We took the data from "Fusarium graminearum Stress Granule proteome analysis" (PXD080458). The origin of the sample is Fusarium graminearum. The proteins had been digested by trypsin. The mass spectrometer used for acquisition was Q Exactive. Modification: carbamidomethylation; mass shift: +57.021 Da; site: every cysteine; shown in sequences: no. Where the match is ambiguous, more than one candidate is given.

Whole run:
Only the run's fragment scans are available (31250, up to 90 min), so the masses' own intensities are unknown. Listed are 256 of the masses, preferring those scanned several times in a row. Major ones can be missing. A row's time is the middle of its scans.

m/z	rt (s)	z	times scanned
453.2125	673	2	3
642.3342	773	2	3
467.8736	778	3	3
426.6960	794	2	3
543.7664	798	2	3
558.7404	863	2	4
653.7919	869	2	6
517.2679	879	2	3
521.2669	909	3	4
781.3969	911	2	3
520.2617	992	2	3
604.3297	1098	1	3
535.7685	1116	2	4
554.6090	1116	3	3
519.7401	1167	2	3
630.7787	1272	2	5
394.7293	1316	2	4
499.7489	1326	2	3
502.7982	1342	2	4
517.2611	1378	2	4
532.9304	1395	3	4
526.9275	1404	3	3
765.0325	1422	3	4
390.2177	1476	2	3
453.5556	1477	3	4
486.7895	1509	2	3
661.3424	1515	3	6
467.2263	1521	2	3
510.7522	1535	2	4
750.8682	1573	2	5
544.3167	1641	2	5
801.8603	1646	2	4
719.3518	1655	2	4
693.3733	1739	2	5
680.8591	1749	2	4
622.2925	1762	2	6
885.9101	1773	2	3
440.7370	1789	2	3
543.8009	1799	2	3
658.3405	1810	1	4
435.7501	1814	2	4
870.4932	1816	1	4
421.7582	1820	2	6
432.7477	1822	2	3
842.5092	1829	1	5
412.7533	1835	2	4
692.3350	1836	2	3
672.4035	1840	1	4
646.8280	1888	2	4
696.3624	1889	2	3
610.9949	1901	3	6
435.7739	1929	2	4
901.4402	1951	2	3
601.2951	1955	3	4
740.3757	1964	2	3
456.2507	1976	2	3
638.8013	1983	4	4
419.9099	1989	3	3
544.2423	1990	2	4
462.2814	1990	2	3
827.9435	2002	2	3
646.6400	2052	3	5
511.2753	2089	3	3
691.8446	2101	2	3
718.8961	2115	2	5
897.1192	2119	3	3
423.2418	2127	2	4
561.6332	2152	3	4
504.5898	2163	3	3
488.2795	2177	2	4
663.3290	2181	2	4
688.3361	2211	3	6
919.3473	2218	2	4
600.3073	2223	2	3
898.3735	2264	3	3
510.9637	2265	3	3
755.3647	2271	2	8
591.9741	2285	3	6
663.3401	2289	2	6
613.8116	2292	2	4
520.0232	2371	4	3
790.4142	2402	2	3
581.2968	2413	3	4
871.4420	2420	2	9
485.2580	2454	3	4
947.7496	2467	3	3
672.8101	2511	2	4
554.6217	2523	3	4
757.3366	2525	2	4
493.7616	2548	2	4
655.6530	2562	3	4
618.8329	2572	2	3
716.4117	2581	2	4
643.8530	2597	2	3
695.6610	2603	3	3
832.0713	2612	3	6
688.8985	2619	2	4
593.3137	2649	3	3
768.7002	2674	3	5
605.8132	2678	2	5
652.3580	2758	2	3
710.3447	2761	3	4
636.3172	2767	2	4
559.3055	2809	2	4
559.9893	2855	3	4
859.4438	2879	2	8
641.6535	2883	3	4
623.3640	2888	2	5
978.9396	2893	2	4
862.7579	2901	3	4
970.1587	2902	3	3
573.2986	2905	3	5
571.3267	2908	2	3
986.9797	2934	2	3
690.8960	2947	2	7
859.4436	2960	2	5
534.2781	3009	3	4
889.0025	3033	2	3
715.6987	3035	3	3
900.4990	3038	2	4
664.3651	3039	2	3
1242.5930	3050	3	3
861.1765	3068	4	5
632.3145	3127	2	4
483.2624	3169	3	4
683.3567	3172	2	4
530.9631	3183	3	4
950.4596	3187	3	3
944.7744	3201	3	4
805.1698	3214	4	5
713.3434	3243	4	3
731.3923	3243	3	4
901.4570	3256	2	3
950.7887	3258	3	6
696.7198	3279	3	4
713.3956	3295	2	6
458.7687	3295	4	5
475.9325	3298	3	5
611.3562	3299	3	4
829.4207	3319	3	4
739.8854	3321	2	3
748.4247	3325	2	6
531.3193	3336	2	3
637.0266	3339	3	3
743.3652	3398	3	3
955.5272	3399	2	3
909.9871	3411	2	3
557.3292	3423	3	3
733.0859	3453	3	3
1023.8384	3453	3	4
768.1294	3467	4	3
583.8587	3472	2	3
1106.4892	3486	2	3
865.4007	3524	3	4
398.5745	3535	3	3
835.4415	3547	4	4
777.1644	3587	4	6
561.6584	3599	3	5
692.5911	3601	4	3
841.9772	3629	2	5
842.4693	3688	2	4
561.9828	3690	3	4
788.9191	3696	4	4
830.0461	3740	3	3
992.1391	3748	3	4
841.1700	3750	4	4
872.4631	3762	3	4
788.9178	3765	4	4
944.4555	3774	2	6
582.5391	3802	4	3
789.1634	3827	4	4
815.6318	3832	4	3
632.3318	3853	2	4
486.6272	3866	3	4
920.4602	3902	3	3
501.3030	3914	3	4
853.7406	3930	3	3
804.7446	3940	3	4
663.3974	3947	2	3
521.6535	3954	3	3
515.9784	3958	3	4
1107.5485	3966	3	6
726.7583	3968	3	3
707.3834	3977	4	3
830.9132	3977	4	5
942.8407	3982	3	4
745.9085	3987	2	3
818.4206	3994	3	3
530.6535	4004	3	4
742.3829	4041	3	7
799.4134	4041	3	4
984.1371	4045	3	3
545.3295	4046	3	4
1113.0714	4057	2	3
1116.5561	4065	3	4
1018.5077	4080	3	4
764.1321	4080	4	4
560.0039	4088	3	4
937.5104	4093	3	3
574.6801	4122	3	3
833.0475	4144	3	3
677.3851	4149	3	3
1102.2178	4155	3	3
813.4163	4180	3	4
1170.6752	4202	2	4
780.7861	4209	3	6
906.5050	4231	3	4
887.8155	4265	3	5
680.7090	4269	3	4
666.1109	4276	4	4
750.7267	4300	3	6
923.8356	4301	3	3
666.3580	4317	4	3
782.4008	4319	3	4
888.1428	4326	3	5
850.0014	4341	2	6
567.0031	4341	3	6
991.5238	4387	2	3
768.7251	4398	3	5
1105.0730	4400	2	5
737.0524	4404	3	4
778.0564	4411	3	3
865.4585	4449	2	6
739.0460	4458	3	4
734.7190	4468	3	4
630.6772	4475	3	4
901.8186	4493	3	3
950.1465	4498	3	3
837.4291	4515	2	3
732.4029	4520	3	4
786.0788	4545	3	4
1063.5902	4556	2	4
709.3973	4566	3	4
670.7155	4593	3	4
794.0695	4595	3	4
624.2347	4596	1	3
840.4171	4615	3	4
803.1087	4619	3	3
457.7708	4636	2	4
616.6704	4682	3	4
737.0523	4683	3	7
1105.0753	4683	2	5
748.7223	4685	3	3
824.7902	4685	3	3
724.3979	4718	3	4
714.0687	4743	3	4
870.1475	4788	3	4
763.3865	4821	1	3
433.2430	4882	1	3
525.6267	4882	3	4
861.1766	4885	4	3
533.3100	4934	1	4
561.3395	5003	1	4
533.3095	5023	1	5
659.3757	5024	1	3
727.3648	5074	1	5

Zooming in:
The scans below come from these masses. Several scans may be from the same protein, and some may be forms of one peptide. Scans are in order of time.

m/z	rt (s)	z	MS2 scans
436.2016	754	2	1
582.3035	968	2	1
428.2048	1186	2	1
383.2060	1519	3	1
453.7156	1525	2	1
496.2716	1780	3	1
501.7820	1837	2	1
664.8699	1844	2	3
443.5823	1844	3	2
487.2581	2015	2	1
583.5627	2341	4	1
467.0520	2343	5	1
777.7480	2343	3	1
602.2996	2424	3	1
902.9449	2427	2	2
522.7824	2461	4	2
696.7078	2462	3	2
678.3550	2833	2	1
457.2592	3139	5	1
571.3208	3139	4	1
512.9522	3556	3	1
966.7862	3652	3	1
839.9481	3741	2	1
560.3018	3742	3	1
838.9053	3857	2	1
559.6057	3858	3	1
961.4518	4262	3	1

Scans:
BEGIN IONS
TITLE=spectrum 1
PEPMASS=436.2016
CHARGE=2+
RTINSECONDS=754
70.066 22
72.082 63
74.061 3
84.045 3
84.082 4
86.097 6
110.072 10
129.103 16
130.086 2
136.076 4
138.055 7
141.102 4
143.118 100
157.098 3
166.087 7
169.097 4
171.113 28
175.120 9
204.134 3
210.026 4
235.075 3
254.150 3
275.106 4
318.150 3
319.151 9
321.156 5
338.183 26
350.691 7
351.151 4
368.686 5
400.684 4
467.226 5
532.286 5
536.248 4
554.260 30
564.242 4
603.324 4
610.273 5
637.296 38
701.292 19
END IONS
Hits:
- AVM[+15.9949]SEYR | 99%
Assigned peaks:
m/z 72.08: imm. V
m/z 84.05: imm. E-H2O
m/z 136.08: imm. Y
m/z 143.12: a2
m/z 171.11: b2
m/z 175.12: y1
m/z 235.08: int(M[+15.9949]S)
m/z 254.15: b3-CH4SO
m/z 318.15: b3
m/z 319.15: y5-CH4SO²⁺
m/z 321.16: y2-NH3
m/z 338.18: y2
m/z 351.15: y5²⁺
m/z 368.69: y6-CH4SO²⁺
m/z 400.68: y6²⁺
m/z 467.23: y3
m/z 536.25: y4-H2O
m/z 554.26: y4
m/z 637.30: y5-CH4SO
m/z 701.29: y5

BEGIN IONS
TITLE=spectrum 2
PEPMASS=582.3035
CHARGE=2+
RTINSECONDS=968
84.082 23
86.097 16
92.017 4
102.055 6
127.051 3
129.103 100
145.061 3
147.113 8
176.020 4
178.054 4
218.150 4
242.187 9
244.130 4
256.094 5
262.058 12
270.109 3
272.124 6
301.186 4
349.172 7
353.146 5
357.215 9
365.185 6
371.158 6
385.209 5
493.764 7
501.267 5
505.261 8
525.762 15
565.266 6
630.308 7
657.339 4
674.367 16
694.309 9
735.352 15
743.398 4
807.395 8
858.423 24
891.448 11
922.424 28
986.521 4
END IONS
Hits:
- IKDIEAEM[+15.9949]AK | 99%
Assigned peaks:
m/z 84.08: imm. K-NH3
m/z 86.10: imm. L/I
m/z 102.06: imm. E
m/z 129.10: y1-H2O
m/z 147.11: y1
m/z 218.15: y2
m/z 242.19: b2
m/z 301.19: y3-CH4SO
m/z 357.22: b3
m/z 365.19: y3
m/z 493.76: y9-CH4SO²⁺
m/z 501.27: y5-CH4SO
m/z 525.76: y9²⁺
m/z 565.27: y5
m/z 630.31: y6-CH4SO
m/z 694.31: y6
m/z 743.40: y7-CH4SO
m/z 807.40: y7
m/z 858.42: y8-CH4SO
m/z 922.42: y8
m/z 986.52: y9-CH4SO

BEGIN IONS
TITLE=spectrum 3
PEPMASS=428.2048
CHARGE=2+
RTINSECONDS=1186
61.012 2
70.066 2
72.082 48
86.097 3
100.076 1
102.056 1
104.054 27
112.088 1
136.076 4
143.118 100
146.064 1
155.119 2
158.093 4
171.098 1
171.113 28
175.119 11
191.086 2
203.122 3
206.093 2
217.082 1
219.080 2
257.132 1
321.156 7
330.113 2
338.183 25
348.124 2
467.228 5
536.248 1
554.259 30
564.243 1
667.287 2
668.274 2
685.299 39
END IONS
Compared with scan 1, the neutral mass is about 15.99 Da lighter. The peaks in common include that scan's b2, y1, y2, y3 and y4. Shifted by that mass: that scan's y5 to 685.30.
Hits:
- AVMSEYR | 99%
Assigned peaks:
m/z 72.08: imm. V
m/z 102.06: imm. E
m/z 104.05: imm. M
m/z 112.09: imm. R-NH3
m/z 136.08: imm. Y
m/z 143.12: a2
m/z 158.09: y1-NH3
m/z 171.11: b2
m/z 175.12: y1
m/z 191.09: int(MS-CO)
m/z 217.08: int(SE)
m/z 219.08: int(MS)
m/z 321.16: y2-NH3
m/z 330.11: int(MSE-H2O)
m/z 338.18: y2
m/z 348.12: int(MSE)
m/z 467.23: y3
m/z 536.25: y4-H2O
m/z 554.26: y4
m/z 667.29: y5-H2O
m/z 668.27: y5-NH3
m/z 685.30: y5

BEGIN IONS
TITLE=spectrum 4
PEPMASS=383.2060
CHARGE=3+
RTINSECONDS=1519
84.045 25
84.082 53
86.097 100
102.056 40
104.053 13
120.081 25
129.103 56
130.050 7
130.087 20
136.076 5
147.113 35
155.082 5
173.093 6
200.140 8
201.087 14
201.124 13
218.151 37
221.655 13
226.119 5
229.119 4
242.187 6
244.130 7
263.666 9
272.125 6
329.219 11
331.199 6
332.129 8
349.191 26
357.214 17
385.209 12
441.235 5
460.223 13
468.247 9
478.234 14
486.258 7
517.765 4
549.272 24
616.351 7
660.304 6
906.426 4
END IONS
Compared with scan 2, this peptide measures about 16.00 Da lighter. Shared peaks include scan 2's b2, b3, y1 and y2. Moved by the same mass, divided by the ion's charge: that scan's y3 to 349.19, y5 to 549.27, y8 to 906.43, y9²⁺ to 517.77.
Hits:
- IKDIEAEMAK | 99%
Assigned peaks:
m/z 84.05: imm. E-H2O
m/z 84.08: imm. K-NH3
m/z 86.10: imm. L/I
m/z 102.06: imm. E
m/z 104.05: imm. M
m/z 129.10: y1-H2O
m/z 130.09: y1-NH3
m/z 147.11: y1
m/z 173.09: int(EA-CO)
m/z 200.14: y2-H2O
m/z 201.09: int(EA)
m/z 201.12: y2-NH3
m/z 218.15: y2
m/z 229.12: int(DI)
m/z 242.19: b2
m/z 244.13: int(KD)
m/z 329.22: a3
m/z 332.13: int(AEM)
m/z 349.19: y3
m/z 357.21: b3
m/z 460.22: y4-H2O
m/z 478.23: y4
m/z 486.26: int(KDIE)
m/z 517.77: y9²⁺
m/z 549.27: y5
m/z 660.30: y6-H2O
m/z 906.43: y8

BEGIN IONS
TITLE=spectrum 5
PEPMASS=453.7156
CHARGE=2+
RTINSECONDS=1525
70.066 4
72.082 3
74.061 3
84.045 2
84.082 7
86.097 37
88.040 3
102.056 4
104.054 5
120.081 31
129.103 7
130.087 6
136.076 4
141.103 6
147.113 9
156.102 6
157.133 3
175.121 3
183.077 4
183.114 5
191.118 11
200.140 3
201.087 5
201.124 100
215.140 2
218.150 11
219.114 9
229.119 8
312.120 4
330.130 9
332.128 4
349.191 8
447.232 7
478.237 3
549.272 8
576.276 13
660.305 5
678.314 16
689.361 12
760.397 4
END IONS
Relative to scan 4, the neutral mass is about 241.18 Da lighter. The peaks in common include scan 4's y1, y2, y3, y4 and y5.
Hits:
- DIEAEMAK | 99%
Assigned peaks:
m/z 84.05: imm. E-H2O
m/z 84.08: imm. K-NH3
m/z 86.10: imm. L/I
m/z 88.04: a1
m/z 102.06: imm. E
m/z 104.05: imm. M
m/z 129.10: y1-H2O
m/z 130.09: y1-NH3
m/z 147.11: y1
m/z 183.08: int(EA-H2O)
m/z 200.14: y2-H2O
m/z 201.09: int(EA)
m/z 201.12: a2
m/z 218.15: y2
m/z 229.12: b2
m/z 312.12: int(EAE-H2O)
m/z 330.13: int(EAE)
m/z 332.13: int(AEM)
m/z 349.19: y3
m/z 478.24: y4
m/z 549.27: y5
m/z 660.31: y6-H2O
m/z 678.31: y6
Probably mixed in: FAIENASR/2 at m/z 454.24, with y1 175.12, b2 219.11, y4 447.23, y5 576.28, y6 689.36, y7 760.40

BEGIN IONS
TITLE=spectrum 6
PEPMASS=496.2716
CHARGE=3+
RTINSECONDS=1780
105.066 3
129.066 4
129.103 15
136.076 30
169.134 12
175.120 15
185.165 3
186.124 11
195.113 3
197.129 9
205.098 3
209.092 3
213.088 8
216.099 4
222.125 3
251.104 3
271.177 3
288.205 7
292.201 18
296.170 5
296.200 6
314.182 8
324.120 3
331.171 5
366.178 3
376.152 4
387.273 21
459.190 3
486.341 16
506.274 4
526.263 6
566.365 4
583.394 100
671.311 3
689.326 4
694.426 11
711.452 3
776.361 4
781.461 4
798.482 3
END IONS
Hits:
- GKQPDYSQPVVLR | 99%
Assigned peaks:
m/z 136.08: imm. Y
m/z 169.13: int(PV-CO)
m/z 175.12: y1
m/z 186.12: b2
m/z 197.13: int(PV)
m/z 213.09: int(PD)
m/z 216.10: int(SQ)
m/z 251.10: int(YS)
m/z 271.18: y2-NH3
m/z 288.21: y2
m/z 292.20: y5²⁺
m/z 296.17: b3-H2O
m/z 296.20: int(PVV)
m/z 314.18: b3
m/z 376.15: int(PDY)
m/z 387.27: y3
m/z 486.34: y4
m/z 526.26: b5
m/z 566.37: y5-NH3
m/z 583.39: y5
m/z 671.31: b6-H2O
m/z 689.33: b6
m/z 694.43: y6-NH3
m/z 711.45: y6
m/z 776.36: b7
m/z 781.46: y7-NH3
m/z 798.48: y7

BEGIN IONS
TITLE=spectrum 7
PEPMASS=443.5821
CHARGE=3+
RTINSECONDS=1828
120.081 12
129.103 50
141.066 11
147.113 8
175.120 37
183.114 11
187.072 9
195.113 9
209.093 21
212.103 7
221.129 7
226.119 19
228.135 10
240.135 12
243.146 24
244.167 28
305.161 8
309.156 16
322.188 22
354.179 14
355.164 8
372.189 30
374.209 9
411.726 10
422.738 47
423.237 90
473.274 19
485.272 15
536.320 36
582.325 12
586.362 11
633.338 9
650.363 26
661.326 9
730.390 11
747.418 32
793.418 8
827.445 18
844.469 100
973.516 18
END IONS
Hits:
- INKEPPNITFR | 99%
Assigned peaks:
m/z 120.08: imm. F
m/z 175.12: y1
m/z 195.11: int(PP)
m/z 212.10: int(PN)
m/z 228.14: b2
m/z 243.15: int(NK)
m/z 305.16: y2-NH3
m/z 309.16: int(PPN)
m/z 322.19: y2
m/z 354.18: int(NKE-H2O)
m/z 372.19: int(NKE)
m/z 374.21: y6²⁺
m/z 422.74: y7²⁺
m/z 423.24: y3
m/z 485.27: b4
m/z 536.32: y4
m/z 582.33: b5
m/z 633.34: y5-NH3
m/z 650.36: y5
m/z 730.39: y6-NH3
m/z 747.42: y6
m/z 793.42: b7
m/z 827.45: y7-NH3
m/z 844.47: y7
m/z 973.52: y8

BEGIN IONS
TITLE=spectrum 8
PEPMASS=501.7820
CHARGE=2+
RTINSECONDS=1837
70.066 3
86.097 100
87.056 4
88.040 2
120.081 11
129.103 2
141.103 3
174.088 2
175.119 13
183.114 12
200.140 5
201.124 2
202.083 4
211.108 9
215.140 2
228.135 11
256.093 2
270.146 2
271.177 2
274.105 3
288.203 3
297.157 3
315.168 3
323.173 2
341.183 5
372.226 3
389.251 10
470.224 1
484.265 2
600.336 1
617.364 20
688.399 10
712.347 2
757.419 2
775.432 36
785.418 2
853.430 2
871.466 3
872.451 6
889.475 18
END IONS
Hits:
- INSADITIR | 99%
Assigned peaks:
m/z 86.10: imm. L/I
m/z 87.06: imm. N
m/z 88.04: imm. D
m/z 174.09: int(NS-CO)
m/z 175.12: y1
m/z 200.14: a2
m/z 202.08: int(NS)
m/z 211.11: b2-NH3
m/z 215.14: int(IT)
m/z 228.14: b2
m/z 256.09: int(SAD-H2O)
m/z 271.18: y2-NH3
m/z 274.11: int(SAD)
m/z 288.20: y2
m/z 297.16: b3-H2O
m/z 315.17: b3
m/z 372.23: y3-NH3
m/z 389.25: y3
m/z 600.34: y5-NH3
m/z 617.36: y5
m/z 688.40: y6
m/z 757.42: y7-H2O
m/z 775.43: y7
m/z 871.47: y8-H2O
m/z 872.45: y8-NH3
m/z 889.48: y8

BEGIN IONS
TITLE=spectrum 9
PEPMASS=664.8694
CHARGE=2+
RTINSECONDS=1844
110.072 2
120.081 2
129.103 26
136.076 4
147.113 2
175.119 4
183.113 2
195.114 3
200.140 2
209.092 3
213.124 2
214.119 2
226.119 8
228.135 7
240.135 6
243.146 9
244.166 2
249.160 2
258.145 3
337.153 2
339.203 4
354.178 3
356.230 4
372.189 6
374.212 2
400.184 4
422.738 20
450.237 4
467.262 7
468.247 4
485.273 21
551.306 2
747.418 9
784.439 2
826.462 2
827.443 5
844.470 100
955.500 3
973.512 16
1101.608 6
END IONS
The same neutral mass as scan 7, in a different charge state and at about the same time. Recurring here: scan 7's b2, b4, y1, y6, y6²⁺, y7, y7²⁺ and y8.
Hits:
- INKEPPNITFR | 99%
Assigned peaks:
m/z 120.08: imm. F
m/z 175.12: y1
m/z 195.11: int(PP)
m/z 200.14: a2
m/z 228.14: b2
m/z 240.14: int(KE-H2O)
m/z 243.15: int(NK)
m/z 258.15: int(KE)
m/z 339.20: b3-NH3
m/z 354.18: int(NKE-H2O)
m/z 356.23: b3
m/z 372.19: int(NKE)
m/z 374.21: y6²⁺
m/z 422.74: y7²⁺
m/z 467.26: b4-H2O
m/z 468.25: b4-NH3
m/z 485.27: b4
m/z 551.31: y9²⁺
m/z 747.42: y6
m/z 826.46: y7-H2O
m/z 827.44: y7-NH3
m/z 844.47: y7
m/z 955.50: y8-H2O
m/z 973.51: y8
m/z 1101.61: y9

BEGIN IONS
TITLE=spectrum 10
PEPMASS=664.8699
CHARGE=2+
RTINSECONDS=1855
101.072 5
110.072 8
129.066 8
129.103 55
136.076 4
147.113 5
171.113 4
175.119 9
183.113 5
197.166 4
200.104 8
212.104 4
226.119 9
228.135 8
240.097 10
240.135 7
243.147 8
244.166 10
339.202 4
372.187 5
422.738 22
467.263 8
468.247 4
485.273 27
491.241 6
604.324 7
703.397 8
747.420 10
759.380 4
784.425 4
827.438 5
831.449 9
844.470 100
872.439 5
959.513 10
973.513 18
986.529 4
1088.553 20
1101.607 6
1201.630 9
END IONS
Same neutral mass as scan 7, at another charge and at about the same time. The peaks in common include that scan's b2, b4, y1, y6, y7, y7²⁺ and y8.
Hits:
- INKEPPNITFR | 99%
Assigned peaks:
m/z 175.12: y1
m/z 212.10: int(PN)
m/z 228.14: b2
m/z 243.15: int(NK)
m/z 339.20: b3-NH3
m/z 372.19: int(NKE)
m/z 422.74: y7²⁺
m/z 467.26: b4-H2O
m/z 468.25: b4-NH3
m/z 485.27: b4
m/z 747.42: y6
m/z 827.44: y7-NH3
m/z 844.47: y7
m/z 973.51: y8
m/z 1101.61: y9

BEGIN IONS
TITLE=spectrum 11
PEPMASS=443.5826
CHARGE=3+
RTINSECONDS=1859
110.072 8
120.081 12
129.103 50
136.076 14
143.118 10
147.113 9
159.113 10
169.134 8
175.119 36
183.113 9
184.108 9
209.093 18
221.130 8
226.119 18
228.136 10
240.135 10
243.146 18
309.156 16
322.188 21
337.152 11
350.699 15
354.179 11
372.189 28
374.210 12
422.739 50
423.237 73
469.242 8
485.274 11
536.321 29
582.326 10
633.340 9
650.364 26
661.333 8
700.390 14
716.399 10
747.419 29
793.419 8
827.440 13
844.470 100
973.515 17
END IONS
The same neutral mass as scan 10, at another charge and at about the same time. Shared peaks include that scan's b2, b4, y1, y6, y7, y7²⁺ and y8.
Hits:
- INKEPPNITFR | 99%
Assigned peaks:
m/z 120.08: imm. F
m/z 175.12: y1
m/z 228.14: b2
m/z 243.15: int(NK)
m/z 309.16: int(PPN)
m/z 322.19: y2
m/z 354.18: int(NKE-H2O)
m/z 372.19: int(NKE)
m/z 374.21: y6²⁺
m/z 422.74: y7²⁺
m/z 423.24: y3
m/z 469.24: int(NKEP)
m/z 485.27: b4
m/z 536.32: y4
m/z 582.33: b5
m/z 633.34: y5-NH3
m/z 650.36: y5
m/z 747.42: y6
m/z 793.42: b7
m/z 827.44: y7-NH3
m/z 844.47: y7
m/z 973.52: y8

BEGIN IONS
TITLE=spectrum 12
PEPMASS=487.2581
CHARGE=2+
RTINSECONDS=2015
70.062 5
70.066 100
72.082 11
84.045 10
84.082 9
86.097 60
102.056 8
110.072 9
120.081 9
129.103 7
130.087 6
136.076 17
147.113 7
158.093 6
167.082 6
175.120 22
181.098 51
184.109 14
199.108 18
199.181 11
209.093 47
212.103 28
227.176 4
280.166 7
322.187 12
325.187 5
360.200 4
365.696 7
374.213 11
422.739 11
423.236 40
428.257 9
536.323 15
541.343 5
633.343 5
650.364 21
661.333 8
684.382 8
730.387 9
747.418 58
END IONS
Compared with scan 9, the neutral mass is about 355.22 Da lighter. The peaks in common include scan 9's y1, y6, y6²⁺ and y7²⁺.
Hits:
- EPPNITFR | 99%
Assigned peaks:
m/z 70.07: imm. P
m/z 84.05: imm. E-H2O
m/z 86.10: imm. L/I
m/z 102.06: a1
m/z 120.08: imm. F
m/z 158.09: y1-NH3
m/z 175.12: y1
m/z 184.11: int(PN-CO)
m/z 199.11: a2
m/z 209.09: b2-H2O
m/z 212.10: int(PN)
m/z 322.19: y2
m/z 325.19: int(PNI)
m/z 365.70: y6-NH3²⁺
m/z 374.21: y6²⁺
m/z 422.74: y7²⁺
m/z 423.24: y3
m/z 536.32: y4
m/z 633.34: y5-NH3
m/z 650.36: y5
m/z 730.39: y6-NH3
m/z 747.42: y6

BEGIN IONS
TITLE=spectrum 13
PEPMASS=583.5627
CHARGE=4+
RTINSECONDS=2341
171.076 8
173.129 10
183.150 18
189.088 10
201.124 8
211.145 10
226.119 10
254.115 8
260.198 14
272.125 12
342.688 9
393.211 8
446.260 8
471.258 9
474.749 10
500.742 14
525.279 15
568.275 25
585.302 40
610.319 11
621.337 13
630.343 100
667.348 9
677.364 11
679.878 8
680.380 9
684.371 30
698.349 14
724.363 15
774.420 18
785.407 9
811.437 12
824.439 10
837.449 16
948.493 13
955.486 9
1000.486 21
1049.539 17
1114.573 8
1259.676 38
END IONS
Hits:
- DKGGLNVTSTVPLTHIDHGEIK | 99%
Assigned peaks:
m/z 171.08: b4-NH3²⁺
m/z 173.13: int(VT-CO)
m/z 183.15: int(PL-CO)
m/z 189.09: int(TS)
m/z 201.12: int(VT)
m/z 211.15: int(PL)
m/z 226.12: b2-H2O
m/z 260.20: y2
m/z 342.69: b7²⁺
m/z 393.21: b8²⁺
m/z 446.26: y4
m/z 471.26: b5
m/z 474.75: y8²⁺
m/z 525.28: y9²⁺
m/z 568.28: b6-NH3
m/z 585.30: b6
m/z 621.34: y11-H2O²⁺
m/z 630.34: y11²⁺
m/z 667.35: b7-NH3
m/z 677.36: int(PLTHID)
m/z 679.88: y12²⁺
m/z 680.38: y12²⁺ iso1
m/z 684.37: b7
m/z 698.35: y6
m/z 811.44: y7
m/z 824.44: y15²⁺
m/z 948.49: y8
m/z 955.49: b10-H2O
m/z 1049.54: y9
m/z 1259.68: y11

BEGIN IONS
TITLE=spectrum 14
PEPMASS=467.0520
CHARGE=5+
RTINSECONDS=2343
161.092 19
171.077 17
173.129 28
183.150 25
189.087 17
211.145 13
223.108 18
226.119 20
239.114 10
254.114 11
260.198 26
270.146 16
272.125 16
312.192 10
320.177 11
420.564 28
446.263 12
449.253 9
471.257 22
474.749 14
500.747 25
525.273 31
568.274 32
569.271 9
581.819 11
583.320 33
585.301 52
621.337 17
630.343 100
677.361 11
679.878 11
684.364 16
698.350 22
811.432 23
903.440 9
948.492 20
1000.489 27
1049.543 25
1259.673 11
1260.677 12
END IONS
Same neutral mass as scan 13, at another charge and at about the same time. Shared peaks include that scan's y7, y8, y8²⁺, y9, y9²⁺, y11, y11²⁺ and y12²⁺.
Hits:
- DKGGLNVTSTVPLTHIDHGEIK | 99%
Assigned peaks:
m/z 161.09: int(TS-CO)
m/z 171.08: b4-NH3²⁺
m/z 183.15: int(PL-CO)
m/z 189.09: int(TS)
m/z 211.15: int(PL)
m/z 226.12: b2-H2O
m/z 239.11: int(TH)
m/z 260.20: y2
m/z 312.19: int(PLT)
m/z 420.56: y11³⁺
m/z 446.26: y4
m/z 449.25: int(PLTH)
m/z 471.26: b5
m/z 474.75: y8²⁺
m/z 525.27: y9²⁺
m/z 568.27: b6-NH3
m/z 581.82: y10²⁺
m/z 583.32: y5
m/z 585.30: b6
m/z 621.34: y11-H2O²⁺
m/z 630.34: y11²⁺
m/z 677.36: int(PLTHID)
m/z 679.88: y12²⁺
m/z 684.36: b7
m/z 698.35: y6
m/z 811.43: y7
m/z 948.49: y8
m/z 1049.54: y9
m/z 1259.67: y11
m/z 1260.68: y11 iso1

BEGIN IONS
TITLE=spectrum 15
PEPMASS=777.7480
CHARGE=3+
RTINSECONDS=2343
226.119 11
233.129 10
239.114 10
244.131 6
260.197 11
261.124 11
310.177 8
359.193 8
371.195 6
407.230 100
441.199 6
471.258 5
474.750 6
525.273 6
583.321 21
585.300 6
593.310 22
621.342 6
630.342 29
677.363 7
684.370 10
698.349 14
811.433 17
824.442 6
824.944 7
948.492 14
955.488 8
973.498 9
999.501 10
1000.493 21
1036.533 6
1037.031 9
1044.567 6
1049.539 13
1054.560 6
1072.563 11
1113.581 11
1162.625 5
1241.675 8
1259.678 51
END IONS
The same neutral mass as scan 13, at another charge and at about the same time. Recurring here: scan 13's y7, y8, y8²⁺, y9, y9²⁺, y11, y11²⁺ and y15²⁺.
Hits:
- DKGGLNVTSTVPLTHIDHGEIK | 99%
Assigned peaks:
m/z 226.12: b2-H2O
m/z 239.11: int(TH)
m/z 244.13: b2
m/z 260.20: y2
m/z 471.26: b5
m/z 474.75: y8²⁺
m/z 525.27: y9²⁺
m/z 583.32: y5
m/z 585.30: b6
m/z 621.34: y11-H2O²⁺
m/z 630.34: y11²⁺
m/z 677.36: int(PLTHID)
m/z 684.37: b7
m/z 698.35: y6
m/z 811.43: y7
m/z 824.44: y15²⁺
m/z 824.94: y15²⁺ iso1
m/z 948.49: y8
m/z 955.49: b10-H2O
m/z 973.50: b10
m/z 1036.53: b20²⁺
m/z 1037.03: b20²⁺ iso1
m/z 1044.57: y20²⁺
m/z 1049.54: y9
m/z 1054.56: b11-H2O
m/z 1072.56: b11
m/z 1162.63: y10
m/z 1241.68: y11-H2O
m/z 1259.68: y11

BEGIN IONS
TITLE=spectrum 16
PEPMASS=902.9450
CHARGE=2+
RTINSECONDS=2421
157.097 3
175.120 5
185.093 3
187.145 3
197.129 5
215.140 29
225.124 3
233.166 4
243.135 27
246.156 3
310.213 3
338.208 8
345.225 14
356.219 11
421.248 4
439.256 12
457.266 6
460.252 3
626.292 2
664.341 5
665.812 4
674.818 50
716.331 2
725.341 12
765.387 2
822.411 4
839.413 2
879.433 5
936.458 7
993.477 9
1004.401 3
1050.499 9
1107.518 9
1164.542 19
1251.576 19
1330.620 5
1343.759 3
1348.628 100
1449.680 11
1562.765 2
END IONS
Hits:
- ELLTPSGGGGGGGTGFDVAR | 99%
Assigned peaks:
m/z 157.10: int(PS-CO)
m/z 175.12: y1
m/z 185.09: int(PS)
m/z 215.14: a2
m/z 225.12: b2-H2O
m/z 243.14: b2
m/z 246.16: y2
m/z 338.21: b3-H2O
m/z 345.23: y3
m/z 356.22: b3
m/z 439.26: b4-H2O
m/z 457.27: b4
m/z 460.25: y4
m/z 626.29: y15²⁺
m/z 664.34: y6
m/z 665.81: y16-H2O²⁺
m/z 674.82: y16²⁺
m/z 716.33: y17-H2O²⁺
m/z 725.34: y17²⁺
m/z 765.39: y7
m/z 822.41: y8
m/z 879.43: y9
m/z 936.46: y10
m/z 993.48: y11
m/z 1050.50: y12
m/z 1107.52: y13
m/z 1164.54: y14
m/z 1251.58: y15
m/z 1330.62: y16-H2O
m/z 1348.63: y16
m/z 1449.68: y17
m/z 1562.77: y18

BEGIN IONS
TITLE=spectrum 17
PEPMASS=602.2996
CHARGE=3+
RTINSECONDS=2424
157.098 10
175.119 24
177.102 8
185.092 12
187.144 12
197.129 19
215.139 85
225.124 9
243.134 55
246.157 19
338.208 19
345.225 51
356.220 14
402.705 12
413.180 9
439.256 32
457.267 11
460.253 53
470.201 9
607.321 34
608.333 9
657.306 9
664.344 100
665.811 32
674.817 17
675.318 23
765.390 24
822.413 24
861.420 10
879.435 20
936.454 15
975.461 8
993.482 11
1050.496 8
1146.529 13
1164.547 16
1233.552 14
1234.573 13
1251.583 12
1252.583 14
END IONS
The same neutral mass as scan 16, at another charge and at about the same time. Shared peaks include that scan's y8, y9, y10, y11, y12, y14, y15 and y16²⁺.
Hits:
- ELLTPSGGGGGGGTGFDVAR | 99%
Assigned peaks:
m/z 157.10: int(PS-CO)
m/z 175.12: y1
m/z 185.09: int(PS)
m/z 215.14: a2
m/z 225.12: b2-H2O
m/z 243.13: b2
m/z 246.16: y2
m/z 338.21: b3-H2O
m/z 345.23: y3
m/z 356.22: b3
m/z 402.71: y8-H2O²⁺
m/z 413.18: int(PSGGGG)
m/z 439.26: b4-H2O
m/z 457.27: b4
m/z 460.25: y4
m/z 607.32: y5
m/z 664.34: y6
m/z 665.81: y16-H2O²⁺
m/z 674.82: y16²⁺
m/z 675.32: y16²⁺ iso1
m/z 765.39: y7
m/z 822.41: y8
m/z 861.42: y9-H2O
m/z 879.44: y9
m/z 936.45: y10
m/z 975.46: y11-H2O
m/z 993.48: y11
m/z 1050.50: y12
m/z 1146.53: y14-H2O
m/z 1164.55: y14
m/z 1251.58: y15
m/z 1252.58: y15 iso1

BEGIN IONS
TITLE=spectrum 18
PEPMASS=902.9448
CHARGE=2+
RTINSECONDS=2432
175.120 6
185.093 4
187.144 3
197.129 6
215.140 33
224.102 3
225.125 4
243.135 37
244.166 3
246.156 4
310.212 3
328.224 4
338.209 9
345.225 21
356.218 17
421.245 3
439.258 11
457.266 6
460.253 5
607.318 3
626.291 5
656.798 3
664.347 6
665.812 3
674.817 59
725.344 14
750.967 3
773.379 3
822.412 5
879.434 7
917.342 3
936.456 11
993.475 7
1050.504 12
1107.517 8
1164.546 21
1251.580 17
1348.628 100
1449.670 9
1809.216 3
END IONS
The same precursor as scan 16 and at about the same time. The peaks in common include that scan's y13, y14, y15, y15²⁺, y16, y16²⁺, y17 and y17²⁺.
Hits:
- ELLTPSGGGGGGGTGFDVAR | 99%
Assigned peaks:
m/z 175.12: y1
m/z 185.09: int(PS)
m/z 215.14: a2
m/z 225.13: b2-H2O
m/z 243.14: b2
m/z 246.16: y2
m/z 328.22: a3
m/z 338.21: b3-H2O
m/z 345.23: y3
m/z 356.22: b3
m/z 439.26: b4-H2O
m/z 457.27: b4
m/z 460.25: y4
m/z 607.32: y5
m/z 626.29: y15²⁺
m/z 664.35: y6
m/z 665.81: y16-H2O²⁺
m/z 674.82: y16²⁺
m/z 725.34: y17²⁺
m/z 773.38: y18-NH3²⁺
m/z 822.41: y8
m/z 879.43: y9
m/z 936.46: y10
m/z 993.48: y11
m/z 1050.50: y12
m/z 1107.52: y13
m/z 1164.55: y14
m/z 1251.58: y15
m/z 1348.63: y16
m/z 1449.67: y17

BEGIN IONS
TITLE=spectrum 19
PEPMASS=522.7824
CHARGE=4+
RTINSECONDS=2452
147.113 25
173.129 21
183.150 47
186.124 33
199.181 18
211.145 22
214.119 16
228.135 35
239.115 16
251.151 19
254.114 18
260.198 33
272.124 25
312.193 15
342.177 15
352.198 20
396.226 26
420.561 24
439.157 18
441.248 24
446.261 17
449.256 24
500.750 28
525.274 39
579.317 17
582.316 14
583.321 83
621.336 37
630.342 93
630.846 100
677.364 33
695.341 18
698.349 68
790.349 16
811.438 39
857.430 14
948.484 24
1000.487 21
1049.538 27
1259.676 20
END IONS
Compared with scan 13, this peptide measures about 243.12 Da lighter. The peaks in common include that scan's y4, y6, y7, y8, y9, y9²⁺, y11 and y11²⁺. Shifted by that mass: scan 13's b5 to 228.14 (b3 here), b6 to 342.18 (b4 here), b7 to 441.25 (b5 here).
Hits:
- GGLNVTSTVPLTHIDHGEIK | 99%
Assigned peaks:
m/z 147.11: y1
m/z 183.15: int(PL-CO)
m/z 186.12: int(NV-CO)
m/z 211.15: int(PL)
m/z 214.12: int(NV)
m/z 228.14: b3
m/z 239.12: int(TH)
m/z 251.15: int(HI)
m/z 260.20: y2
m/z 312.19: int(PLT)
m/z 342.18: b4
m/z 352.20: int(LTH)
m/z 420.56: y11³⁺
m/z 439.16: int(DHGE)
m/z 441.25: b5
m/z 446.26: y4
m/z 449.26: int(PLTH)
m/z 525.27: y9²⁺
m/z 583.32: y5
m/z 621.34: y11-H2O²⁺
m/z 630.34: y11²⁺
m/z 630.85: y11²⁺ iso1
m/z 677.36: int(PLTHID)
m/z 698.35: y6
m/z 811.44: y7
m/z 948.48: y8
m/z 1049.54: y9
m/z 1259.68: y11

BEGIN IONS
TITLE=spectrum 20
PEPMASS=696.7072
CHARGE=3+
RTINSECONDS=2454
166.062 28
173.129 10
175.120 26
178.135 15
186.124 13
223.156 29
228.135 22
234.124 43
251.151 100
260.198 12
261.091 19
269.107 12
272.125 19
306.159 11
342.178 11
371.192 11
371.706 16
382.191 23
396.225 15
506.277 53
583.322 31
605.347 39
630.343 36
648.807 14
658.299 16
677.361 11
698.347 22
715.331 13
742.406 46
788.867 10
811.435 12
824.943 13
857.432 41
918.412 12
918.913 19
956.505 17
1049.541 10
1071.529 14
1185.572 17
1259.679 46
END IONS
The same neutral mass as scan 19, at another charge and at about the same time. Recurring here: that scan's b4, y2, y5, y6, y7, y9, y11 and y11²⁺.
Hits:
- GGLNVTSTVPLTHIDHGEIK | 90%
Assigned peaks:
m/z 228.14: b3
m/z 260.20: y2
m/z 342.18: b4
m/z 583.32: y5
m/z 630.34: y11²⁺
m/z 677.36: int(PLTHID)
m/z 698.35: y6
m/z 811.44: y7
m/z 1049.54: y9
m/z 1259.68: y11
Probably mixed in: LHMEFDQNDVDHVTVMR/3 at m/z 695.99, with y1 175.12, b2 251.15, y2 306.16, b3 382.19, y4 506.28, y5 605.35, b5 658.30, y6 742.41, y7 857.43, y8 956.51, y9 1071.53, y10 1185.57

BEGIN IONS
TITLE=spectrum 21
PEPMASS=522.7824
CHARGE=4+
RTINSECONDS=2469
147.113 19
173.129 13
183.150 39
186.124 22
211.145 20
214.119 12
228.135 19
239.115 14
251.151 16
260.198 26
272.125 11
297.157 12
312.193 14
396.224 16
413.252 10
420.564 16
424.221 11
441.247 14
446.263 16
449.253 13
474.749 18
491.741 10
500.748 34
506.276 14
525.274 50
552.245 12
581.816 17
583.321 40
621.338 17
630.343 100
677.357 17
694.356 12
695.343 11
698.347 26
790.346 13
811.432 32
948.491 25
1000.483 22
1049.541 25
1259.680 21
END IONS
Same precursor as scan 19 and at about the same time. The peaks in common include that scan's y6, y7, y8, y9, y9²⁺, y11, y11²⁺ and y11³⁺.
Hits:
- GGLNVTSTVPLTHIDHGEIK | 99%
Assigned peaks:
m/z 147.11: y1
m/z 183.15: int(PL-CO)
m/z 186.12: int(NV-CO)
m/z 211.15: int(PL)
m/z 214.12: int(NV)
m/z 228.14: b3
m/z 239.12: int(TH)
m/z 251.15: int(HI)
m/z 260.20: y2
m/z 312.19: int(PLT)
m/z 413.25: a5
m/z 420.56: y11³⁺
m/z 424.22: b5-NH3
m/z 441.25: b5
m/z 446.26: y4
m/z 449.25: int(PLTH)
m/z 474.75: y8²⁺
m/z 525.27: y9²⁺
m/z 581.82: y10²⁺
m/z 583.32: y5
m/z 621.34: y11-H2O²⁺
m/z 630.34: y11²⁺
m/z 698.35: y6
m/z 811.43: y7
m/z 948.49: y8
m/z 1049.54: y9
m/z 1259.68: y11

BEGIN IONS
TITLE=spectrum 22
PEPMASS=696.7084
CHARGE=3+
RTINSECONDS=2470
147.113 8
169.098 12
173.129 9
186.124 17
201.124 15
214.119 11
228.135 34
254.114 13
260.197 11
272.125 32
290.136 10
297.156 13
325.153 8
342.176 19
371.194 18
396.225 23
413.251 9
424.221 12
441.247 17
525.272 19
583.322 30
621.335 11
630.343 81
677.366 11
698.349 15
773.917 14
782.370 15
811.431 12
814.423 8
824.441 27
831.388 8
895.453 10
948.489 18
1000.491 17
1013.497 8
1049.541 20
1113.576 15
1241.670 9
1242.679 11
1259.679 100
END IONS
The same neutral mass as scan 19, at another charge and at about the same time. Shared peaks include that scan's y5, y6, y7, y8, y9, y9²⁺, y11 and y11²⁺.
Hits:
- GGLNVTSTVPLTHIDHGEIK | 99%
Assigned peaks:
m/z 147.11: y1
m/z 173.13: int(VT-CO)
m/z 186.12: int(NV-CO)
m/z 201.12: int(VT)
m/z 214.12: int(NV)
m/z 228.14: b3
m/z 260.20: y2
m/z 272.13: int(TST-H2O)
m/z 290.14: int(TST)
m/z 325.15: b4-NH3
m/z 342.18: b4
m/z 413.25: a5
m/z 424.22: b5-NH3
m/z 441.25: b5
m/z 525.27: y9²⁺
m/z 583.32: y5
m/z 621.34: y11-H2O²⁺
m/z 630.34: y11²⁺
m/z 677.37: int(PLTHID)
m/z 698.35: y6
m/z 773.92: y14²⁺
m/z 811.43: y7
m/z 824.44: y15²⁺
m/z 948.49: y8
m/z 1049.54: y9
m/z 1241.67: y11-H2O
m/z 1242.68: y11-H2O iso1
m/z 1259.68: y11

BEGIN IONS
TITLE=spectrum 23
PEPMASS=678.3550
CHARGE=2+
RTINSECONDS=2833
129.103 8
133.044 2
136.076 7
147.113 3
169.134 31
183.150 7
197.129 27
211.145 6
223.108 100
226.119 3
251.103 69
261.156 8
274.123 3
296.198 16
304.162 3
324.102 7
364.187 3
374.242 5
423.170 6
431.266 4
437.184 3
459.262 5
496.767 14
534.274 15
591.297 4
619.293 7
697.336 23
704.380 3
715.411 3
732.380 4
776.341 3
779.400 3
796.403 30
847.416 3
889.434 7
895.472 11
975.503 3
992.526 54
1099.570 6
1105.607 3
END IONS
Hits:
- SYIPVVYCLNK | 99%
Assigned peaks:
m/z 129.10: y1-H2O
m/z 133.04: imm. C(cam)
m/z 136.08: imm. Y
m/z 147.11: y1
m/z 169.13: int(PV-CO)
m/z 183.15: int(IP-CO)
m/z 197.13: int(PV)
m/z 211.15: int(IP)
m/z 223.11: a2
m/z 251.10: b2
m/z 261.16: y2
m/z 274.12: int(CL)
m/z 296.20: int(PVV)
m/z 324.10: int(YC)
m/z 364.19: b3
m/z 374.24: y3
m/z 423.17: int(VYC)
m/z 437.18: int(YCL)
m/z 459.26: int(PVVY)
m/z 496.77: y8²⁺
m/z 534.27: y4
m/z 619.29: int(PVVYC)
m/z 697.34: y5
m/z 732.38: int(PVVYCL)
m/z 796.40: y6
m/z 895.47: y7
m/z 975.50: y8-NH3
m/z 992.53: y8
m/z 1105.61: y9

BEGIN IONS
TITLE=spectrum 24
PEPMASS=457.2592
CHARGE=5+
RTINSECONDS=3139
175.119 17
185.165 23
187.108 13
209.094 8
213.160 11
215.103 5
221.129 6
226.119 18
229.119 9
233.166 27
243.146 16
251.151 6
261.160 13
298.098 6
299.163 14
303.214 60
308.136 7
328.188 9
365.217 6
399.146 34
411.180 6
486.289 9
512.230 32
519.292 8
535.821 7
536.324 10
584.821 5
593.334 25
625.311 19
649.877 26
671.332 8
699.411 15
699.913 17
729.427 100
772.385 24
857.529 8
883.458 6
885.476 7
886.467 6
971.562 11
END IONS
Hits:
- TCHLIFIVLDVNKPLTDKR | 99%
Assigned peaks:
m/z 175.12: y1
m/z 185.17: int(IV-CO)
m/z 187.11: int(DV-CO)
m/z 213.16: int(IV)
m/z 215.10: int(DV)
m/z 229.12: int(LD)
m/z 233.17: int(IF-CO)
m/z 243.15: int(NK)
m/z 251.15: int(HL)
m/z 261.16: int(IF)
m/z 298.10: int(CH)
m/z 303.21: y2
m/z 328.19: int(VLD)
m/z 365.22: y6²⁺
m/z 399.15: b3
m/z 411.18: int(CHL)
m/z 486.29: y8²⁺
m/z 512.23: b4
m/z 519.29: y4
m/z 535.82: y9²⁺
m/z 584.82: y10-NH3²⁺
m/z 593.33: y10²⁺
m/z 625.31: b5
m/z 649.88: y11²⁺
m/z 699.41: y12²⁺
m/z 699.91: y12²⁺ iso1
m/z 729.43: y6
m/z 772.39: b6
m/z 857.53: y7
m/z 885.48: b7
m/z 971.56: y8

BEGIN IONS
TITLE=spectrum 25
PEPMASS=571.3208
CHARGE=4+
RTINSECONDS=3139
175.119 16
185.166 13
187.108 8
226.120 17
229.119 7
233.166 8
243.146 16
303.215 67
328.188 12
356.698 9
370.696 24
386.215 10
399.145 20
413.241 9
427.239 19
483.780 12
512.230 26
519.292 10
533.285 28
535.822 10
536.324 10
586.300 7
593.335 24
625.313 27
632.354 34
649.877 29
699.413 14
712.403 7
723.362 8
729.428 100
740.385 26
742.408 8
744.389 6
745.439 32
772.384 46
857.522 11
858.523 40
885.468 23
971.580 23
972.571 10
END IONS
The same neutral mass as scan 24, at another charge and at about the same time. The peaks in common include that scan's y2, y4, y6, y7, y9²⁺, y10²⁺, y11²⁺ and y12²⁺.
Hits:
- TCHLIFIVLDVNKPLTDKR | 99%
Assigned peaks:
m/z 175.12: y1
m/z 229.12: int(LD)
m/z 243.15: int(NK)
m/z 303.22: y2
m/z 328.19: int(VLD)
m/z 399.15: b3
m/z 512.23: b4
m/z 519.29: y4
m/z 535.82: y9²⁺
m/z 536.32: y9²⁺ iso1
m/z 593.34: y10²⁺
m/z 625.31: b5
m/z 649.88: y11²⁺
m/z 699.41: y12²⁺
m/z 712.40: y6-NH3
m/z 729.43: y6
m/z 744.39: a6
m/z 772.38: b6
m/z 857.52: y7
m/z 885.47: b7

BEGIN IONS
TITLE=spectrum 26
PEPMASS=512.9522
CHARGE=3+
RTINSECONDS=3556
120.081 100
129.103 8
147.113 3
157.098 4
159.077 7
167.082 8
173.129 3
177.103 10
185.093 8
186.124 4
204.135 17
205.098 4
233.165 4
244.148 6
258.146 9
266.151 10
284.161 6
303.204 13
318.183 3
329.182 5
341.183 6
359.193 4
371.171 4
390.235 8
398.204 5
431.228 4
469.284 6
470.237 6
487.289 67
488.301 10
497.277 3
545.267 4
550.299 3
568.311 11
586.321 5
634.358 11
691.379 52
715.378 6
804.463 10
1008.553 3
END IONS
Hits:
- TGVASIGFIGFPSVGK | 99%
Assigned peaks:
m/z 120.08: imm. F
m/z 129.10: y1-H2O
m/z 147.11: y1
m/z 157.10: int(GV)
m/z 159.08: b2
m/z 167.08: int(PS-H2O)
m/z 177.10: int(GF-CO)
m/z 185.09: int(PS)
m/z 186.12: y2-H2O
m/z 204.14: y2
m/z 205.10: int(GF)
m/z 244.15: y5²⁺
m/z 258.15: b3
m/z 266.15: int(PSV-H2O)
m/z 284.16: int(PSV)
m/z 303.20: y3
m/z 318.18: int(IGF)
m/z 329.18: b4
m/z 341.18: int(PSVG)
m/z 390.24: y4
m/z 398.20: b5-H2O
m/z 431.23: int(FPSV)
m/z 487.29: y5
m/z 568.31: b7-H2O
m/z 586.32: b7
m/z 634.36: y6
m/z 691.38: y7
m/z 715.38: b8-H2O
m/z 804.46: y8
m/z 1008.55: y10

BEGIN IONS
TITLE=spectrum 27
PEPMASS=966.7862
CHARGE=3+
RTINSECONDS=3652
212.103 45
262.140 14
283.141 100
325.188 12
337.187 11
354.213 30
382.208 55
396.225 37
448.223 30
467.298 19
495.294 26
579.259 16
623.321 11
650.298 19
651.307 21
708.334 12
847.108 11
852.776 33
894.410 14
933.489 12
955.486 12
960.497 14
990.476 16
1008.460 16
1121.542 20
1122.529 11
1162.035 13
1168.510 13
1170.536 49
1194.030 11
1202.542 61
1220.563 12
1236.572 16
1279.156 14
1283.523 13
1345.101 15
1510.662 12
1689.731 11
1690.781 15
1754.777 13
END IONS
Hits:
- IPNAVPISSEHGWNIDELM[+15.9949]EAMWDK | 90%
Assigned peaks:
m/z 262.14: y2
m/z 283.14: int(PNA)
m/z 325.19: b3
m/z 382.21: int(PNAV)
m/z 396.23: b4
m/z 448.22: y3
m/z 467.30: a5
m/z 495.29: b5
m/z 579.26: y4
m/z 650.30: y5
m/z 651.31: int(PISSEH)
m/z 1168.51: y9
m/z 1170.54: y20-CH4SO²⁺
m/z 1194.03: y20-NH3²⁺
m/z 1202.54: y20²⁺
m/z 1283.52: y10
m/z 1510.66: y12

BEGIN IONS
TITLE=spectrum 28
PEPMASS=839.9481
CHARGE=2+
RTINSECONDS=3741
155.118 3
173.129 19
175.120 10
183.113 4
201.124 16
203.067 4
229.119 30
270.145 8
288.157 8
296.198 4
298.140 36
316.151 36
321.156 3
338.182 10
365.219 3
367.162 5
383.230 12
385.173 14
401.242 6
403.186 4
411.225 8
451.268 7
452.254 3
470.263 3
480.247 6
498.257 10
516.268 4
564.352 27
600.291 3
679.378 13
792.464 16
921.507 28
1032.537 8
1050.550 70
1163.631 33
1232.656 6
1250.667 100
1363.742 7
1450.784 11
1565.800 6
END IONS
Hits:
- IDSISIEELDLLYR | 99%
Assigned peaks:
m/z 175.12: y1
m/z 201.12: a2
m/z 203.07: int(DS)
m/z 229.12: b2
m/z 288.16: a3
m/z 298.14: b3-H2O
m/z 316.15: b3
m/z 321.16: y2-NH3
m/z 338.18: y2
m/z 401.24: int(SISI)
m/z 403.19: int(DSIS)
m/z 411.23: b4-H2O
m/z 451.27: y3
m/z 452.25: y7-H2O²⁺
m/z 498.26: b5-H2O
m/z 516.27: b5
m/z 564.35: y4
m/z 679.38: y5
m/z 792.46: y6
m/z 921.51: y7
m/z 1032.54: y8-H2O
m/z 1050.55: y8
m/z 1163.63: y9
m/z 1232.66: y10-H2O
m/z 1250.67: y10
m/z 1363.74: y11
m/z 1450.78: y12
m/z 1565.80: y13

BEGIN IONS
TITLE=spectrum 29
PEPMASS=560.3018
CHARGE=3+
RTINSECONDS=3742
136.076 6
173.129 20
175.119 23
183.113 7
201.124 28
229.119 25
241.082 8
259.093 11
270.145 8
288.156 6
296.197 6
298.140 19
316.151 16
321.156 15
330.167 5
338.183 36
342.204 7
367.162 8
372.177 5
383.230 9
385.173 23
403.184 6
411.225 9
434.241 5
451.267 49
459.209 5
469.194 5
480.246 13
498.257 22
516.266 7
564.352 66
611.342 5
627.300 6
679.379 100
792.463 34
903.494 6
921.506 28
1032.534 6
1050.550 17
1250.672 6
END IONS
The same neutral mass as scan 28, in a different charge state and at about the same time. The peaks in common include that scan's y2, y3, y4, y5, y6, y7, y8 and y10.
Hits:
- IDSISIEELDLLYR | 99%
Assigned peaks:
m/z 136.08: imm. Y
m/z 175.12: y1
m/z 201.12: a2
m/z 229.12: b2
m/z 241.08: int(EE-H2O)
m/z 259.09: int(EE)
m/z 288.16: a3
m/z 298.14: b3-H2O
m/z 316.15: b3
m/z 321.16: y2-NH3
m/z 330.17: int(SIE)
m/z 338.18: y2
m/z 342.20: int(LDL)
m/z 372.18: int(IEE)
m/z 403.18: int(DSIS)
m/z 411.23: b4-H2O
m/z 434.24: y3-NH3
m/z 451.27: y3
m/z 459.21: int(SIEE)
m/z 498.26: b5-H2O
m/z 516.27: b5
m/z 564.35: y4
m/z 611.34: b6-H2O
m/z 679.38: y5
m/z 792.46: y6
m/z 903.49: y7-H2O
m/z 921.51: y7
m/z 1032.53: y8-H2O
m/z 1050.55: y8
m/z 1250.67: y10

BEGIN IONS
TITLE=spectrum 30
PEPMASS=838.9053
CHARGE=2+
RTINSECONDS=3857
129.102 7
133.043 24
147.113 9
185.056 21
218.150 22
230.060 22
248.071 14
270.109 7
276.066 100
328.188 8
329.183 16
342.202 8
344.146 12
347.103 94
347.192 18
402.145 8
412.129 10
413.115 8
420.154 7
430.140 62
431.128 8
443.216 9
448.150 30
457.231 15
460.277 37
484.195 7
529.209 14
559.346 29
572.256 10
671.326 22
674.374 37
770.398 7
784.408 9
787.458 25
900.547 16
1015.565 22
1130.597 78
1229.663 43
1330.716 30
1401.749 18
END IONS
Hits:
- CDATVDDLIDVLEAK | 99%
Assigned peaks:
m/z 129.10: y1-H2O
m/z 133.04: a1
m/z 147.11: y1
m/z 218.15: y2
m/z 248.07: a2
m/z 276.07: b2
m/z 328.19: int(IDV)
m/z 329.18: y3-H2O
m/z 342.20: int(DLI)
m/z 344.15: int(DDL)
m/z 347.10: b3
m/z 347.19: y3
m/z 420.15: a4
m/z 430.14: b4-H2O
m/z 443.22: int(VDDL)
m/z 448.15: b4
m/z 457.23: int(DDLI)
m/z 460.28: y4
m/z 529.21: b5-H2O
m/z 559.35: y5
m/z 674.37: y6
m/z 787.46: y7
m/z 900.55: y8
m/z 1015.57: y9
m/z 1130.60: y10
m/z 1229.66: y11
m/z 1330.72: y12
m/z 1401.75: y13

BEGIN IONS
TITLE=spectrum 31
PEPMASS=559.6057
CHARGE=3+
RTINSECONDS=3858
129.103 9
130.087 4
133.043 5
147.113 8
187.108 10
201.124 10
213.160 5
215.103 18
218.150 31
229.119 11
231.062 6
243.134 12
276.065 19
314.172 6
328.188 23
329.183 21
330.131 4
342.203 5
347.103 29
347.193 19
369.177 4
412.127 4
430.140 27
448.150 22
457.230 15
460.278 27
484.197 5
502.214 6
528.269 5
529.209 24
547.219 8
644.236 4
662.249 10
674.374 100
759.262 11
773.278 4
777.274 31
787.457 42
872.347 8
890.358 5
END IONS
The same neutral mass as scan 30, at another charge and at about the same time. Shared peaks include that scan's b3, b4, y1, y2, y3, y4, y6 and y7.
Hits:
- CDATVDDLIDVLEAK | 99%
Assigned peaks:
m/z 129.10: y1-H2O
m/z 130.09: y1-NH3
m/z 133.04: a1
m/z 147.11: y1
m/z 187.11: int(VD-CO)
m/z 201.12: y2-NH3
m/z 213.16: int(VL)
m/z 215.10: int(VD)
m/z 218.15: y2
m/z 229.12: int(DL)
m/z 231.06: int(DD)
m/z 243.13: int(LE)
m/z 276.07: b2
m/z 314.17: int(LEA)
m/z 328.19: int(IDV)
m/z 329.18: y3-H2O
m/z 330.13: int(VDD)
m/z 342.20: int(DLI)
m/z 347.10: b3
m/z 347.19: y3
m/z 430.14: b4-H2O
m/z 448.15: b4
m/z 457.23: int(DDLI)
m/z 460.28: y4
m/z 529.21: b5-H2O
m/z 547.22: b5
m/z 644.24: b6-H2O
m/z 662.25: b6
m/z 674.37: y6
m/z 759.26: b7-H2O
m/z 777.27: b7
m/z 787.46: y7
m/z 872.35: b8-H2O
m/z 890.36: b8

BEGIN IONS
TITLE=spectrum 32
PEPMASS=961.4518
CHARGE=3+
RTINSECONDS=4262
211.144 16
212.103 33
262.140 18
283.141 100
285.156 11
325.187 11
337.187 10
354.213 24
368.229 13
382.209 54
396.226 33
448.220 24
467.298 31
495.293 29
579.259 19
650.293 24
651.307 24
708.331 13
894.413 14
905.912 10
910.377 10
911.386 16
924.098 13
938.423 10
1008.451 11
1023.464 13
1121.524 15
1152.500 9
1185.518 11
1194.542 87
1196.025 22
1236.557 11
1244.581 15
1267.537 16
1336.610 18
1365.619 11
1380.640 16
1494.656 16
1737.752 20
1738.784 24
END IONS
Against scan 27, this peptide measures about 16.00 Da lighter. Recurring here: that scan's b3, b4, b5, y2, y3, y4 and y5. Shifted by that mass, divided by the ion's charge: that scan's y9 to 1152.50, y10 to 1267.54, y12 to 1494.66, y20²⁺ to 1194.54.
Hits:
- IPNAVPISSEHGWNIDELMEAMWDK | 99%
Assigned peaks:
m/z 211.14: b2
m/z 212.10: int(PN)
m/z 262.14: y2
m/z 283.14: int(PNA)
m/z 285.16: int(NAV)
m/z 325.19: b3
m/z 368.23: a4
m/z 382.21: int(PNAV)
m/z 396.23: b4
m/z 448.22: y3
m/z 467.30: a5
m/z 495.29: b5
m/z 579.26: y4
m/z 650.29: y5
m/z 651.31: int(PISSEH)
m/z 910.38: y7
m/z 1023.46: y8
m/z 1152.50: y9
m/z 1185.52: y20-H2O²⁺
m/z 1194.54: y20²⁺
m/z 1267.54: y10
m/z 1336.61: y23²⁺
m/z 1494.66: y12
m/z 1737.75: y14

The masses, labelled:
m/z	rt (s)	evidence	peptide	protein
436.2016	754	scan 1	AVM[+15.9949]SEYR	Ribosome-interacting GTPase 1 (A0A4E9D638)
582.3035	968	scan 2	IKDIEAEM[+15.9949]AK	Ribosome-interacting GTPase 1 (A0A4E9D638)
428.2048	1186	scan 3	AVMSEYR	Ribosome-interacting GTPase 1 (A0A4E9D638)
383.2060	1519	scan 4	IKDIEAEMAK	Ribosome-interacting GTPase 1 (A0A4E9D638)
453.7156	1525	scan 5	DIEAEMAK	Ribosome-interacting GTPase 1 (A0A4E9D638)
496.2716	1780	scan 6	GKQPDYSQPVVLR	Ribosome-interacting GTPase 1 (A0A4E9D638)
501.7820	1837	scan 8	INSADITIR	Ribosome-interacting GTPase 1 (A0A4E9D638)
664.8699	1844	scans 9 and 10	INKEPPNITFR	Ribosome-interacting GTPase 1 (A0A4E9D638)
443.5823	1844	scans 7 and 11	INKEPPNITFR	Ribosome-interacting GTPase 1 (A0A4E9D638)
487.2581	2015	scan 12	EPPNITFR	Ribosome-interacting GTPase 1 (A0A4E9D638)
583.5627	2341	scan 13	DKGGLNVTSTVPLTHIDHGEIK	Ribosome-interacting GTPase 1 (A0A4E9D638)
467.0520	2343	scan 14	DKGGLNVTSTVPLTHIDHGEIK	Ribosome-interacting GTPase 1 (A0A4E9D638)
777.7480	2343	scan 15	DKGGLNVTSTVPLTHIDHGEIK	Ribosome-interacting GTPase 1 (A0A4E9D638)
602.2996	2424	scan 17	ELLTPSGGGGGGGTGFDVAR	Ribosome-interacting GTPase 1 (A0A4E9D638)
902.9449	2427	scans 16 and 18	ELLTPSGGGGGGGTGFDVAR	Ribosome-interacting GTPase 1 (A0A4E9D638)
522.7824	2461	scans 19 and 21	GGLNVTSTVPLTHIDHGEIK	Ribosome-interacting GTPase 1 (A0A4E9D638)
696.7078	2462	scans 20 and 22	GGLNVTSTVPLTHIDHGEIK	Ribosome-interacting GTPase 1 (A0A4E9D638)
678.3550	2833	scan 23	SYIPVVYCLNK	Ribosome-interacting GTPase 1 (A0A4E9D638)
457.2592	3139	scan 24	TCHLIFIVLDVNKPLTDKR	Ribosome-interacting GTPase 1 (A0A4E9D638)
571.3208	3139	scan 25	TCHLIFIVLDVNKPLTDKR	Ribosome-interacting GTPase 1 (A0A4E9D638)
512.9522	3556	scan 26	TGVASIGFIGFPSVGK	Ribosome-interacting GTPase 1 (A0A4E9D638)
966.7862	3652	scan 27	IPNAVPISSEHGWNIDELM[+15.9949]EAMWDK	Ribosome-interacting GTPase 1 (A0A4E9D638)
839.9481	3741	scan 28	IDSISIEELDLLYR	Ribosome-interacting GTPase 1 (A0A4E9D638)
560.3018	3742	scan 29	IDSISIEELDLLYR	Ribosome-interacting GTPase 1 (A0A4E9D638)
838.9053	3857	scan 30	CDATVDDLIDVLEAK	Ribosome-interacting GTPase 1 (A0A4E9D638)
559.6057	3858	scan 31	CDATVDDLIDVLEAK	Ribosome-interacting GTPase 1 (A0A4E9D638)
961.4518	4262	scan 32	IPNAVPISSEHGWNIDELMEAMWDK	Ribosome-interacting GTPase 1 (A0A4E9D638)

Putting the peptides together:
- Scans 1, 2, 3, 4, 5, 6, 7, 8, 9, 10, 11, 12, 13, 14, 15, 16, 17, 18, 19, 20, 21, 22, 23, 24, 25, 26, 27, 28, 29, 30, 31 and 32: 16 peptides of Ribosome-interacting GTPase 1 (FUG_LOCUS122124, A0A4E9D638, Gibberella zeae). These scans cover residues 1542-1551, 1575-1610, 1674-1692, 1705-1715, 1718-1770, 1773-1822 and 1834-1846 of its 1901 residues.